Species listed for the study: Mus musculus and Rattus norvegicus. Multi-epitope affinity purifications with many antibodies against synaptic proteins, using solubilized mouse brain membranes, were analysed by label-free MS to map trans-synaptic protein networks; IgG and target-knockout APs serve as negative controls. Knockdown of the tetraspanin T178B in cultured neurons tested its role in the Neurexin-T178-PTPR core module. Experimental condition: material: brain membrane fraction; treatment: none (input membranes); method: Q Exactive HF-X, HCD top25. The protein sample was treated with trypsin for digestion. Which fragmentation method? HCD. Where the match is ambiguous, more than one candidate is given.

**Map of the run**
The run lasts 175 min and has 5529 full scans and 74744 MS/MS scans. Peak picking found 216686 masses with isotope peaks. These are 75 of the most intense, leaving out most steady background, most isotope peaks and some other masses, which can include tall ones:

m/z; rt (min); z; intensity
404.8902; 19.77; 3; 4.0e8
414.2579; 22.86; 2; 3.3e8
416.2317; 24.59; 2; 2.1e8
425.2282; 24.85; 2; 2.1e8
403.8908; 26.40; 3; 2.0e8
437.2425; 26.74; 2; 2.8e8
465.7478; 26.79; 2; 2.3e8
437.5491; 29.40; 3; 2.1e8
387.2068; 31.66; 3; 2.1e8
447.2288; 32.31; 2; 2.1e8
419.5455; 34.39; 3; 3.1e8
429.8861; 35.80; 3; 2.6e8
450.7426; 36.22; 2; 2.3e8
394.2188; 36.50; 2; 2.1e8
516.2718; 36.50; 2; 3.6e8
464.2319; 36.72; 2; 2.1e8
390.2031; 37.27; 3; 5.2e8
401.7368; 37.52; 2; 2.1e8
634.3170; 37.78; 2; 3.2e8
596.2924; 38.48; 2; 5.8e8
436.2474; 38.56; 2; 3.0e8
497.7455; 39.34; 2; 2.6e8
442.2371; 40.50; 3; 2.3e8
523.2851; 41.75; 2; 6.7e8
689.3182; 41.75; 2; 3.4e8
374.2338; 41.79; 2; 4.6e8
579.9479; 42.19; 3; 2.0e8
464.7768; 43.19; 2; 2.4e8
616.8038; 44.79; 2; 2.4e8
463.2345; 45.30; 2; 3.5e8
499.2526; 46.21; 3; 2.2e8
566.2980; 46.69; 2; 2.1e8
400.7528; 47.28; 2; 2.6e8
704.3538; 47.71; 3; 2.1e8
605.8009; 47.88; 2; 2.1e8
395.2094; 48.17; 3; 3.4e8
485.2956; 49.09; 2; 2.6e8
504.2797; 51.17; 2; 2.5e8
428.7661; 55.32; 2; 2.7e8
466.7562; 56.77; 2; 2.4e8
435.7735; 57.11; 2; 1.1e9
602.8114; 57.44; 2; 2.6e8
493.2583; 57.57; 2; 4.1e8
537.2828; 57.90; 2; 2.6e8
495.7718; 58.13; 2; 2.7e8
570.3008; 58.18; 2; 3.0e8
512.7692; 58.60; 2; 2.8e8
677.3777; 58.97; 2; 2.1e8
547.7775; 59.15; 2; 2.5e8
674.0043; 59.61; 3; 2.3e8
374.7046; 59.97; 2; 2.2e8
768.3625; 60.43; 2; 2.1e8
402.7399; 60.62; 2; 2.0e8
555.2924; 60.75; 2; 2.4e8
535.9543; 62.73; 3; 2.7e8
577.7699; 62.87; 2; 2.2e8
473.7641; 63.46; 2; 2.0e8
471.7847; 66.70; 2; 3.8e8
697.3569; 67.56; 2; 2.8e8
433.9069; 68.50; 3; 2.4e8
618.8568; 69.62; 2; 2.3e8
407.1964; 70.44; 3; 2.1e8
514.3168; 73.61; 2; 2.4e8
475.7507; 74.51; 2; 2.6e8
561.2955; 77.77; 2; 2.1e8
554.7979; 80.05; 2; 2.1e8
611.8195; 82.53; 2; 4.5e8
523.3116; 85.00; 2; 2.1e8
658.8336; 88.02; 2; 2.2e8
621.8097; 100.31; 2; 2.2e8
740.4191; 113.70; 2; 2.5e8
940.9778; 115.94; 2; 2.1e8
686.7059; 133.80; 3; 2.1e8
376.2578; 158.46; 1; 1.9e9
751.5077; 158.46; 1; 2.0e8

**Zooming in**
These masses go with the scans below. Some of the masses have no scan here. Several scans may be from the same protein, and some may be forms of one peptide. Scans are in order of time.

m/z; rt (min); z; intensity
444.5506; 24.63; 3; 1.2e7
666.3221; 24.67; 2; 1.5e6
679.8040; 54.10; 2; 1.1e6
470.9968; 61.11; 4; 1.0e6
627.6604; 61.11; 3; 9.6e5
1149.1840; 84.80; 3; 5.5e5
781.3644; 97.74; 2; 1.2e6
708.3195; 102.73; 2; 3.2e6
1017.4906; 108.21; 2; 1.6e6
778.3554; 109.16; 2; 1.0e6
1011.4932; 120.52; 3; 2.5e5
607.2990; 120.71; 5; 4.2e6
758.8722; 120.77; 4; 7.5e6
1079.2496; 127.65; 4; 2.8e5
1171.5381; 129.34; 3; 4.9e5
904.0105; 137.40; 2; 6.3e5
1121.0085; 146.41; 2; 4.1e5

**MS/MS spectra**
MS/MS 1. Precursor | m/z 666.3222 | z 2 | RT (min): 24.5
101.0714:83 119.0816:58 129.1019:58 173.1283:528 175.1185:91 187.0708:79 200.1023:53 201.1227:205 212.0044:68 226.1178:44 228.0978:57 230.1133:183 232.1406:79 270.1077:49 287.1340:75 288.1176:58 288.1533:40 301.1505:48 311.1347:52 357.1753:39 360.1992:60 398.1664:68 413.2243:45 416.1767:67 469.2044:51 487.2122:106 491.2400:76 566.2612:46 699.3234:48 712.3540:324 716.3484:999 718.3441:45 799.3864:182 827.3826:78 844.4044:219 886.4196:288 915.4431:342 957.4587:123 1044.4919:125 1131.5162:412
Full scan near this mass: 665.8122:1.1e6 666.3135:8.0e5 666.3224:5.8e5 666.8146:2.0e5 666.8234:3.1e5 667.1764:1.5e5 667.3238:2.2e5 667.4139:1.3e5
Fragment matches: {"y1": 175.1185, "y3": 413.2243, "y6": 712.3540, "y7": 799.3864, "y8": 886.4196, "y9": 957.4587, "y10": 1044.4919, "y11": 1131.5162, "y11++": 566.2612, "b2": 201.1227, "b3": 288.1533, "b4-H2O": 357.1753, "b8-H2O": 699.3234, "a2": 173.1283}
Best match: TVSSASSPAMTHR
ID confidence: 0.99
Other contenders: -
From: Anion exchange protein (Slc4a4, A7E1Z5)
Likely also present: ADTQAQPQMQGR (2+, m/z 665.81): b2 187.0708, y2 232.1406, b3 288.1176, y3 360.1992, b4 416.1767, b5 487.2122, y4 491.2400, y6 716.3484, y7 844.4044, y8 915.4431

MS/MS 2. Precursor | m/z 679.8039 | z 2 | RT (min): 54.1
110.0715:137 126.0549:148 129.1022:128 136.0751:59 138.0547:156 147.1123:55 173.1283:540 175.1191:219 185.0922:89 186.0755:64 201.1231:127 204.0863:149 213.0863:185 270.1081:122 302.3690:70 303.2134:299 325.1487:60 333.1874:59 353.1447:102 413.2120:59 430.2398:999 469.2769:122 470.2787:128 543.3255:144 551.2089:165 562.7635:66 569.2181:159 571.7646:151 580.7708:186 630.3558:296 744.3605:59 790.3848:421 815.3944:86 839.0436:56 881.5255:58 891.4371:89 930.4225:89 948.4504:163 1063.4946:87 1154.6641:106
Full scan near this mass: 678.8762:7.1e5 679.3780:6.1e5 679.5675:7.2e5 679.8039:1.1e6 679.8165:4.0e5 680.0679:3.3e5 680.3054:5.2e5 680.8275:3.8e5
Fragment matches: {"y1": 175.1191, "y3": 333.1874, "y4": 430.2398, "y5": 543.3255, "y6": 630.3558, "y7": 790.3848, "y8": 891.4371, "y9": 948.4504, "y11++": 580.7708, "b6": 569.2181, "y4-NH3": 413.2120, "y11-H2O++": 571.7646, "b6-H2O": 551.2089, "int(SL-CO)": 173.1283, "int(SP)": 185.0922, "int(SL)": 201.1231, "int(PD)": 213.0863, "int(PDG)": 270.1081}
Best match: [-17.0265]-QSPDGTC[+57.0215]SLPSAR
ID confidence: 0.99
Other contenders: -
From: Leucyl-cystinyl aminopeptidase (Lnpep, Q8C129)

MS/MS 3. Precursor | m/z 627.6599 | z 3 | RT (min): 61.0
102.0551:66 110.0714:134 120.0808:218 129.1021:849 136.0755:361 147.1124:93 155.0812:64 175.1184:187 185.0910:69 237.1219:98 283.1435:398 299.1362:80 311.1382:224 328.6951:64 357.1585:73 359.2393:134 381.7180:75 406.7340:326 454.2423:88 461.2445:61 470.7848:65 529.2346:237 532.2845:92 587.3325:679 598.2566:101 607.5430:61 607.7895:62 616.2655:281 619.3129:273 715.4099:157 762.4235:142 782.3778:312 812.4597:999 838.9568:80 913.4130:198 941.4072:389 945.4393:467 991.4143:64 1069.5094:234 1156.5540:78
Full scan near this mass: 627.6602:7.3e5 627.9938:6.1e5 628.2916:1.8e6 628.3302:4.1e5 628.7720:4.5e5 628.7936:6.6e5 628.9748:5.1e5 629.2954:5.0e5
Fragment matches: {"y1": 175.1184, "y3": 359.2393, "y7": 715.4099, "y8": 812.4597, "y8++": 406.7340, "y9++": 470.7848, "b4": 529.2346, "b5": 616.2655, "b6++": 357.1585, "b8": 941.4072, "b9": 1069.5094, "b5-H2O": 598.2566, "a8": 913.4130, "int(PG)": 155.0812, "int(SP)": 185.0910, "int(PPMK)": 454.2423, "imm E": 102.0551}
Best match: REQDSPPMKPGALDAIR
ID confidence: 0.99
Other contenders: -
From: Reticulon-1 (Rtn1, Q8K0T0)
Likely also present: FYYYSAASQR (2+, m/z 628.29): b2 311.1382, y4 461.2445, y5 532.2845, y6 619.3129, y7 782.3778, y8 945.4393

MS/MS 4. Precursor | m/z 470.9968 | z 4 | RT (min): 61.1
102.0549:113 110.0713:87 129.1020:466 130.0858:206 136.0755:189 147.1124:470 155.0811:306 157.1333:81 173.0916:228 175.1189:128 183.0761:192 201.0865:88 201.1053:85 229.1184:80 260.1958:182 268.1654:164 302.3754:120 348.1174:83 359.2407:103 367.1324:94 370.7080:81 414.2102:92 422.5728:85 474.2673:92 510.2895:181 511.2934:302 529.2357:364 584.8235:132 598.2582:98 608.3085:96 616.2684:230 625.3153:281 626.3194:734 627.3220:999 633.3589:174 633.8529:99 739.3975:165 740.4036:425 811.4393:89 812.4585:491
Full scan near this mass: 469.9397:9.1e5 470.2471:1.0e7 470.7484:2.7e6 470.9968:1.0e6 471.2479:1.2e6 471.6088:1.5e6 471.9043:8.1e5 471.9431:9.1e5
The same neutral mass as scan 3, at another charge and at about the same time. The peaks in common include that scan's b4, b5, y1, y3 and y8.
Fragment matches: {"y1": 175.1189, "y3": 359.2407, "y4": 474.2673, "y8": 812.4585, "y11++": 584.8235, "y12++": 633.3589, "y12+++": 422.5728, "b3": 414.2102, "b4": 529.2357, "b5": 616.2684, "b5-H2O": 598.2582, "imm E": 102.0549, "y12++ iso1": 633.8529}
Best match: REQDSPPMKPGALDAIR
ID confidence: 0.99
Other contenders: -
From: Reticulon-1 (Rtn1, Q8K0T0)

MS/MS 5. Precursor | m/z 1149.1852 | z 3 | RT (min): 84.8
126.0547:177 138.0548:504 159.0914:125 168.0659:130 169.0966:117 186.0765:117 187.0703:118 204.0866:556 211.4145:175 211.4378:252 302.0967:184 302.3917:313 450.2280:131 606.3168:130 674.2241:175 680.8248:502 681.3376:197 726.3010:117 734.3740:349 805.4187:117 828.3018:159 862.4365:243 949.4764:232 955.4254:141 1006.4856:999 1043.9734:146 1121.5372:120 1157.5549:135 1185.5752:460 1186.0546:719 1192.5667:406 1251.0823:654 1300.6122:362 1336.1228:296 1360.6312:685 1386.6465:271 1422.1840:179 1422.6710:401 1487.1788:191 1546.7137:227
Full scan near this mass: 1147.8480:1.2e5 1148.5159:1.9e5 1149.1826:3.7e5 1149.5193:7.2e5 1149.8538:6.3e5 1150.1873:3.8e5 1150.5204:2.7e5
Fragment matches: {"y4": 450.2280, "y6": 606.3168, "y8": 734.3740, "y9": 805.4187, "y10": 862.4365, "y11": 949.4764, "y12": 1006.4856, "y13": 1192.5667, "y15++": 680.8248, "y17": 1546.7137, "y23++": 1121.5372, "y25++": 1185.5752, "y26++": 1251.0823, "y27++": 1300.6122, "y28++": 1336.1228, "y29++": 1386.6465, "y30++": 1422.1840, "b7": 674.2241, "b9-H2O": 828.3018, "int(PA)": 169.0966, "int(GE)": 187.0703, "int(DGE)": 302.0967, "imm W": 159.0914, "y15++ iso1": 681.3376, "y30++ iso1": 1422.6710}
Best match: GDGEDEATAVMGARPAQQDGEPAWGSGAGAGVTSSR
ID confidence: 0.99
Other contenders: -
From: Reticulon-1 (Rtn1, Q8K0T0)

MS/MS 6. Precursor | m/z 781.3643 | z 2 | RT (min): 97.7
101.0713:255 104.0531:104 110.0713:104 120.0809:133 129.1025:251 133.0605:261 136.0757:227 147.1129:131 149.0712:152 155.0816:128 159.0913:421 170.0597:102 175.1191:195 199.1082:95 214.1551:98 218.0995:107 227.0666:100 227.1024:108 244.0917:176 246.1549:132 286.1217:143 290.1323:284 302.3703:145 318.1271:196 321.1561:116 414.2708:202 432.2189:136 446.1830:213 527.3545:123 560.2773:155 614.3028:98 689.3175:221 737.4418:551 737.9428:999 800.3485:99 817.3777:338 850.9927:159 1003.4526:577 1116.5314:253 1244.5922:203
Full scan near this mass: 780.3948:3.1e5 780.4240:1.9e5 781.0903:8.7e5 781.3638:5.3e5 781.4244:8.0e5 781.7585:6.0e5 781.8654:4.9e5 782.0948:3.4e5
Fragment matches: {"y1": 175.1191, "y2": 246.1549, "y4": 432.2189, "y5": 560.2773, "y6": 689.3175, "y7": 817.3777, "y8": 1003.4526, "y9": 1116.5314, "y10": 1244.5922, "b2": 318.1271, "b3": 446.1830, "y7-NH3": 800.3485, "a2": 290.1323, "imm Q": 101.0713, "imm M": 104.0531, "imm W": 159.0913}
Best match: WMQLWQEQGEAR
ID confidence: 0.99
Other contenders: -
From: NT-3 growth factor receptor (Ntrk3, Q6VNS1)

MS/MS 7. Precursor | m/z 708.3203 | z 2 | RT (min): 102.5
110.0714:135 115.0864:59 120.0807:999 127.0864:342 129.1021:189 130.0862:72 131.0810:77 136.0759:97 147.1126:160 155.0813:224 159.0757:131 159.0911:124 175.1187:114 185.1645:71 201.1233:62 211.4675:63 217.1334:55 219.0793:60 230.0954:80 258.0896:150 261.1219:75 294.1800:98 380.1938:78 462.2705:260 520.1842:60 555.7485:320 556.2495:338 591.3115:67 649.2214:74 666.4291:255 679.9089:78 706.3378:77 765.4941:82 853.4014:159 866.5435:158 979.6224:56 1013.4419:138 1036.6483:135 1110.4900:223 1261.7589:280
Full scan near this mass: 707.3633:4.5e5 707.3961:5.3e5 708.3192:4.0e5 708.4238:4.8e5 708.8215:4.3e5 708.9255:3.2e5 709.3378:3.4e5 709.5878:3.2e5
Fragment matches: {"y1": 147.1126, "y2": 294.1800, "y4": 462.2705, "y5": 591.3115, "y6": 706.3378, "y7": 853.4014, "y8": 1013.4419, "y9": 1110.4900, "y9++": 555.7485, "b2": 159.0757, "y1-H2O": 129.1021, "y1-NH3": 130.0862, "a2": 131.0810, "int(PC[+57.0215]-CO)": 230.0954, "int(PC[+57.0215])": 258.0896, "int(PC[+57.0215]FD)": 520.1842, "int(PC[+57.0215]FDE)": 649.2214, "imm F": 120.0807, "y9++ iso1": 556.2495}
Best match: SAFPC[+57.0215]FDEPAFK
ID confidence: 0.99
Other contenders: -
From: Leucyl-cystinyl aminopeptidase (Lnpep, Q8C129)

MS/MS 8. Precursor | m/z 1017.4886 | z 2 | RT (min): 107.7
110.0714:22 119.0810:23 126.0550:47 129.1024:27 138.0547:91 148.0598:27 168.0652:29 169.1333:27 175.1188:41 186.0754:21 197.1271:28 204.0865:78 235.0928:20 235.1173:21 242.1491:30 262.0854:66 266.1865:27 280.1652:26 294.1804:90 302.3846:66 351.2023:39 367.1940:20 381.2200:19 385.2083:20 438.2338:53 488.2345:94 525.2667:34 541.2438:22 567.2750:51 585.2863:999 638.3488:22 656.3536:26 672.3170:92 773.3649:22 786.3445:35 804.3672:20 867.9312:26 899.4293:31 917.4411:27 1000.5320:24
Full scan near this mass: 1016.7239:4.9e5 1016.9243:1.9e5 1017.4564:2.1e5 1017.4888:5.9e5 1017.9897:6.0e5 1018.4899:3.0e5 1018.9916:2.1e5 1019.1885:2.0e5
Fragment matches: {"y1": 148.0598, "y2": 235.0928, "y5": 488.2345, "y6": 585.2863, "y7": 672.3170, "y8": 773.3649, "b2": 262.0854, "b8": 804.3672, "b9": 917.4411, "y6-H2O": 567.2750, "b5-H2O": 541.2438, "b8-H2O": 786.3445, "b9-H2O": 899.4293, "int(PV-CO)": 169.1333, "int(PV)": 197.1271, "int(PPV)": 294.1804, "int(PPVG)": 351.2023, "int(PSIS)": 385.2083, "int(PPVGS)": 438.2338}
Best match: TC[+57.0215]PSISSAISSAVTSPPVGSE
ID confidence: 0.90
Other contenders: -
From: Calcium-transporting ATPase (Atp2b4, F7AAP4)

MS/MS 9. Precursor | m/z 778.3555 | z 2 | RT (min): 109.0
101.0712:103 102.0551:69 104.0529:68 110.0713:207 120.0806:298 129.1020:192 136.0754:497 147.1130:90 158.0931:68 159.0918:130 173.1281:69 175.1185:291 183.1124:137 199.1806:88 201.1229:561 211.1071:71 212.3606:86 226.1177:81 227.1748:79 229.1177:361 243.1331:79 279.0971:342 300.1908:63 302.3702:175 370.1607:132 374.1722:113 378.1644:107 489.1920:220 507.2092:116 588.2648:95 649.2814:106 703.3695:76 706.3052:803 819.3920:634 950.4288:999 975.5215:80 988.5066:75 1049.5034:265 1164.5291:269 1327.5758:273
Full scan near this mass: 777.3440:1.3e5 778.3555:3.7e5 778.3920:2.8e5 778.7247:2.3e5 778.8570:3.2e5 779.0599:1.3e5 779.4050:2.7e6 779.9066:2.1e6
Fragment matches: {"y1": 175.1185, "y4": 649.2814, "y5": 706.3052, "y6": 819.3920, "y7": 950.4288, "y8": 1049.5034, "y9": 1164.5291, "y10": 1327.5758, "b2": 229.1177, "b4": 507.2092, "y1-NH3": 158.0931, "b2-H2O": 211.1071, "b3-H2O": 374.1722, "b4-H2O": 489.1920, "b5-H2O": 588.2648, "a1": 102.0551, "a2": 201.1229, "int(YD)": 279.0971, "int(VYD)": 378.1644, "imm Q": 101.0712, "imm M": 104.0529, "imm Y": 136.0754, "imm W": 159.0918}
Best match: EVYDVMLGC[+57.0215]WQR
ID confidence: 0.99
Other contenders: -
From: NT-3 growth factor receptor (Ntrk3, Q6VNS1)

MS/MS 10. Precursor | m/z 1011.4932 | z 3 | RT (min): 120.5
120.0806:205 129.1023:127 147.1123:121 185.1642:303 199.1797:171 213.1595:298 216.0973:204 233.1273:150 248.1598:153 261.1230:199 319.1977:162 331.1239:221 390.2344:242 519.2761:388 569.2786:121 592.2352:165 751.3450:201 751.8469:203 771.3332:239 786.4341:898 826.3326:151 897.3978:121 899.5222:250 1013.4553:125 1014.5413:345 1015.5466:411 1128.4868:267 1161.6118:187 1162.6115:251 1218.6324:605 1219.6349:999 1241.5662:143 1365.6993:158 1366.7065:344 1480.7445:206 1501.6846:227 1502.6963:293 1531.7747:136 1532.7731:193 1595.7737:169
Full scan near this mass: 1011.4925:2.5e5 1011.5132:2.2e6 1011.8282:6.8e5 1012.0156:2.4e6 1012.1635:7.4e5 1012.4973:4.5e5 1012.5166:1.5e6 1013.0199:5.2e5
Fragment matches: {"y4": 569.2786, "y6": 771.3332, "y8": 1013.4553, "y9": 1128.4868, "y10": 1241.5662, "y12": 1501.6846, "y12++": 751.3450, "b13": 1531.7747, "a2": 199.1797, "imm F": 120.0806, "y12++ iso1": 751.8469, "y12 iso1": 1502.6963, "b13 iso1": 1532.7731}
Best match: LIKDHLFEESTFAPYIDELSDEQHR
ID confidence: 0.90
Other contenders: -
From: Reticulon-1 (Rtn1, Q8K0T0)
Likely also present: LVSQDNFGFDLPAVEAATK (2+, m/z 1011.51): y1 147.1123, b2 213.1595, y2 248.1598, y3 319.1977, y4 390.2344, y5 519.2761, y8 786.4341, y9 899.5222, y10 1014.5413, y11 1161.6118, y12 1218.6324, y13 1365.6993

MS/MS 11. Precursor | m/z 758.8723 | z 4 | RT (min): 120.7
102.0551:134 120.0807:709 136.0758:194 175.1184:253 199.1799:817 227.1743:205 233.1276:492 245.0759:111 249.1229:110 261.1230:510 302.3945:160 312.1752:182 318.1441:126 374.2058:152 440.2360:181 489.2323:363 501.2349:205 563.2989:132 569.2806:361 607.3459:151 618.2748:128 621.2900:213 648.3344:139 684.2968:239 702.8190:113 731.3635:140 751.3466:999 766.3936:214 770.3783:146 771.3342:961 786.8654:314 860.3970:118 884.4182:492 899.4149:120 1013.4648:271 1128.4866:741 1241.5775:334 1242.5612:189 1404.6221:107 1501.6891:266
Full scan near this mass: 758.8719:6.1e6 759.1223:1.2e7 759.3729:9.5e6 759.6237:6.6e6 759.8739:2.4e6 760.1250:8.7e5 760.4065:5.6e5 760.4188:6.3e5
The same neutral mass as scan 10, in a different charge state and at about the same time. Shared peaks include that scan's y4, y6, y8, y9, y10, y12 and y12++.
Fragment matches: {"y1": 175.1184, "y2": 312.1752, "y3": 440.2360, "y4": 569.2806, "y5": 684.2968, "y6": 771.3342, "y7": 884.4182, "y8": 1013.4648, "y9": 1128.4866, "y10": 1241.5775, "y10++": 621.2900, "y11": 1404.6221, "y11++": 702.8190, "y12": 1501.6891, "y12++": 751.3466, "y12+++": 501.2349, "y13++": 786.8654, "y14++": 860.3970, "b2": 227.1743, "b5": 607.3459, "b9++": 563.2989, "b13++": 766.3936, "b11-H2O++": 648.3344, "a2": 199.1799, "int(PY-CO)": 233.1276, "int(DE)": 245.0759, "int(TF)": 249.1229, "int(PY)": 261.1230, "int(PYI)": 374.2058, "int(PYID)": 489.2323, "int(PYIDE)": 618.2748, "int(PYIDEL)": 731.3635, "imm E": 102.0551, "imm F": 120.0807, "imm Y": 136.0758, "y10 iso1": 1242.5612}
Best match: LIKDHLFEESTFAPYIDELSDEQHR
ID confidence: 0.99
Other contenders: -
From: Reticulon-1 (Rtn1, Q8K0T0)

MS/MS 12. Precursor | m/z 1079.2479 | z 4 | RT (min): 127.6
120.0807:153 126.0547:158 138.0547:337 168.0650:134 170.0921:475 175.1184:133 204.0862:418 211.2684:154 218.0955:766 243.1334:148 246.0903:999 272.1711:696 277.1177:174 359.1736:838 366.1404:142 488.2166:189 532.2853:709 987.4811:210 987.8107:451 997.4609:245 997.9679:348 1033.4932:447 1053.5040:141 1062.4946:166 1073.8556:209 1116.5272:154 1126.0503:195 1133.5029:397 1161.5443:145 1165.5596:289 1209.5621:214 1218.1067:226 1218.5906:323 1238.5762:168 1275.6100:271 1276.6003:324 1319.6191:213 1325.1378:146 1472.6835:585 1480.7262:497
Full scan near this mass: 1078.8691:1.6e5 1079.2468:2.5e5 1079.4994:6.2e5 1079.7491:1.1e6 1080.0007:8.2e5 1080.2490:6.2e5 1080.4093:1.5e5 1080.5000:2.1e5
Fragment matches: {"y1": 175.1184, "y2": 272.1711, "y9": 1133.5029, "y12": 1472.6835, "y16++": 997.4609, "y18++": 1126.0503, "y19++": 1161.5443, "y20++": 1218.1067, "y21++": 1275.6100, "y22++": 1325.1378, "y25++": 1480.7262, "y25+++": 987.4811, "y28+++": 1116.5272, "y29+++": 1165.5596, "b2": 246.0903, "b3": 359.1736, "b4": 488.2166, "b21++": 1209.5621, "a2": 218.0955, "int(IE)": 243.1334, "int(FE)": 277.1177, "imm F": 120.0807, "y25+++ iso1": 987.8107, "y16++ iso1": 997.9679, "y20++ iso1": 1218.5906}
Best match: NMIENSMFEEEPDVVDLAKEPC[+71.0371]LHPLEPDEVEYEPR
ID confidence: 0.35
Other contenders: -
From: Leucyl-cystinyl aminopeptidase (Lnpep, Q8C129), if the peptide is right

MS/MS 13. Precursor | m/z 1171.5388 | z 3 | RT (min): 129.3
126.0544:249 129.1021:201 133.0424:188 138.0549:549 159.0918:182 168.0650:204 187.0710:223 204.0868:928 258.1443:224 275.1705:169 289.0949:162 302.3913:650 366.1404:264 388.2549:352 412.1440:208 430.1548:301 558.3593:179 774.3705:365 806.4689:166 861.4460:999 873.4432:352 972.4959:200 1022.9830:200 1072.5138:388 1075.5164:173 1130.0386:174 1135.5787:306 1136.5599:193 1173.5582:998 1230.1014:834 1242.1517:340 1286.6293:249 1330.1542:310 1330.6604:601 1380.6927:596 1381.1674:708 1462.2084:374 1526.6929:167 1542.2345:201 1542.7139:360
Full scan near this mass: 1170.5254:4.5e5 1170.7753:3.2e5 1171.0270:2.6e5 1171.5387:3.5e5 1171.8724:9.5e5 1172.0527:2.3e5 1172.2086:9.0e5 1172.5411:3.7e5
Fragment matches: {"y2": 275.1705, "y3": 388.2549, "y5": 558.3593, "y7": 806.4689, "y15++": 861.4460, "y17++": 1022.9830, "y18++": 1072.5138, "y19++": 1130.0386, "y20++": 1173.5582, "y21++": 1230.1014, "y22++": 1286.6293, "y23++": 1330.1542, "y24++": 1380.6927, "y25++": 1462.2084, "y26++": 1542.2345, "b5": 430.1548, "y1-H2O": 129.1021, "y2-NH3": 258.1443, "b5-H2O": 412.1440, "int(GE)": 187.0710, "int(GAC[+57.0215])": 289.0949, "imm C(cam)": 133.0424, "y23++ iso1": 1330.6604, "y26++ iso1": 1542.7139}
Best match: DGEGAC[+57.0215]YTSLISDVC[+57.0215]YPPREDSAYFTGILQK
ID confidence: 0.99
Other contenders: -
From: Reticulon-1 (Rtn1, Q8K0T0)

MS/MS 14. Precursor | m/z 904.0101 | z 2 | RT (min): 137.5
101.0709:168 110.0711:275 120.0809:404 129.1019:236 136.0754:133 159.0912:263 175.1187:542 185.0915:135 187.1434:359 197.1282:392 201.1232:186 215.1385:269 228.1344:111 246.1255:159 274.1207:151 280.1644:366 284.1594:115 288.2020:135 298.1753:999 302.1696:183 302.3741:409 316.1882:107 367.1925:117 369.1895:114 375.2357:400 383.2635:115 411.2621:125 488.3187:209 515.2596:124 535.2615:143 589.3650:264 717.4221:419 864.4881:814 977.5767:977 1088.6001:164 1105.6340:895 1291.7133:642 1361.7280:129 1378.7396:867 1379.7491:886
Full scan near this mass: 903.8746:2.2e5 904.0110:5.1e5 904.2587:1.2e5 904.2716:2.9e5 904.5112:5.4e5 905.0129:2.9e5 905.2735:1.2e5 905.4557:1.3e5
Fragment matches: {"y1": 175.1187, "y2": 288.2020, "y3": 375.2357, "y4": 488.3187, "y5": 589.3650, "y6": 717.4221, "y7": 864.4881, "y8": 977.5767, "y9": 1105.6340, "y10": 1291.7133, "y11": 1378.7396, "b2": 215.1385, "b3": 316.1882, "y9-NH3": 1088.6001, "y11-NH3": 1361.7280, "b2-H2O": 197.1282, "b3-H2O": 298.1753, "b4-H2O": 411.2621, "a2": 187.1434, "int(LS)": 201.1232, "int(SW-CO)": 246.1255, "int(SW)": 274.1207, "int(TLS-H2O)": 284.1594, "int(TLS)": 302.1696, "int(LSWQ)": 515.2596, "imm Q": 101.0709, "imm F": 120.0809, "imm W": 159.0912, "y11 iso1": 1379.7491}
Best match: LTTLSWQLFQTLSLR
ID confidence: 0.99
Other contenders: -
From: NT-3 growth factor receptor (Ntrk3, Q6VNS1)

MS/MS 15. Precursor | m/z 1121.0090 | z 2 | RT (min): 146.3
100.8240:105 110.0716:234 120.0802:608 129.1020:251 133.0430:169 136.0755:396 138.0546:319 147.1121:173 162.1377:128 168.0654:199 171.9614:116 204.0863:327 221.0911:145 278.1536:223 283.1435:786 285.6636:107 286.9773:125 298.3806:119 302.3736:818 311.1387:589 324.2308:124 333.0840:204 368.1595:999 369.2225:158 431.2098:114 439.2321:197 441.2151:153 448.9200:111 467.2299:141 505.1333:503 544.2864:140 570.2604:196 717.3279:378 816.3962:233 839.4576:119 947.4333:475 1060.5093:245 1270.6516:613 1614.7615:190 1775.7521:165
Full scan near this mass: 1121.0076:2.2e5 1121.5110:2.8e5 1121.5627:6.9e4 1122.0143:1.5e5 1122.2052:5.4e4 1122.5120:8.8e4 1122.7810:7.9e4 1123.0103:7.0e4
Fragment matches: {"y1": 147.1121, "y2": 278.1536, "y3": 441.2151, "y4": 570.2604, "y5": 717.3279, "y6": 816.3962, "y7": 947.4333, "y8": 1060.5093, "y10": 1270.6516, "y14": 1614.7615, "b2": 311.1387, "b3": 368.1595, "b4": 467.2299, "y1-H2O": 129.1020, "a2": 283.1435, "a4": 439.2321, "int(YG)": 221.0911, "int(PLI)": 324.2308, "int(C[+57.0215]GD)": 333.0840, "imm F": 120.0802, "imm C(cam)": 133.0430, "imm Y": 136.0755}
Best match: FYGVC[+57.0215]GDGDPLIMVFEYMK
ID confidence: 0.99
Other contenders: -
From: NT-3 growth factor receptor (Ntrk3, Q6VNS1)

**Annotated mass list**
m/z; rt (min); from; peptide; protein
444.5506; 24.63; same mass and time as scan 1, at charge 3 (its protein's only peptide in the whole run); TVSSASSPAMTHR; Slc4a4 (rests on one peptide)
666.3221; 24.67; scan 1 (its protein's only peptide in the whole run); TVSSASSPAMTHR; Slc4a4 (rests on one peptide)
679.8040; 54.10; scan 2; [-17.0265]-QSPDGTC[+57.0215]SLPSAR; Lnpep
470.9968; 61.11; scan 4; REQDSPPMKPGALDAIR; Rtn1
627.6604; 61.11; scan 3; REQDSPPMKPGALDAIR; Rtn1
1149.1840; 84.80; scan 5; GDGEDEATAVMGARPAQQDGEPAWGSGAGAGVTSSR; Rtn1
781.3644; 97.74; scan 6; WMQLWQEQGEAR; Ntrk3
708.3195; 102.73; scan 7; SAFPC[+57.0215]FDEPAFK; Lnpep
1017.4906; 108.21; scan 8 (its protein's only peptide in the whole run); TC[+57.0215]PSISSAISSAVTSPPVGSE; Atp2b4 (rests on one peptide)
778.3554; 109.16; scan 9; EVYDVMLGC[+57.0215]WQR; Ntrk3
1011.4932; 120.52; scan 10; LIKDHLFEESTFAPYIDELSDEQHR; Rtn1
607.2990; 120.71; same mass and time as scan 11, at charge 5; LIKDHLFEESTFAPYIDELSDEQHR; Rtn1
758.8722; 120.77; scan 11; LIKDHLFEESTFAPYIDELSDEQHR; Rtn1
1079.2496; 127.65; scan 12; NMIENSMFEEEPDVVDLAKEPC[+71.0371]LHPLEPDEVEYEPR (only a guess); Lnpep, if the peptide is right
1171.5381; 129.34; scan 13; DGEGAC[+57.0215]YTSLISDVC[+57.0215]YPPREDSAYFTGILQK; Rtn1
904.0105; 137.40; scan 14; LTTLSWQLFQTLSLR; Ntrk3
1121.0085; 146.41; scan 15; FYGVC[+57.0215]GDGDPLIMVFEYMK; Ntrk3

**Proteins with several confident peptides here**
- Scans 2 and 7: 2 peptides of Leucyl-cystinyl aminopeptidase (Lnpep, Q8C129). These scans cover residues 97-109 and 301-312 of its 1025 residues. Scan 12 may belong here too.
- Scans 3, 4, 5, 10, 11 and 13: 4 peptides of Reticulon-1 (Rtn1, Q8K0T0). These scans cover residues 26-61, 99-129, 249-273 and 483-499 of its 780 residues.
- Scans 6, 9, 14 and 15: 4 peptides of NT-3 growth factor receptor (Ntrk3, Q6VNS1). These scans cover residues 139-153, 170-181, 603-621 and 784-795 of its 825 residues.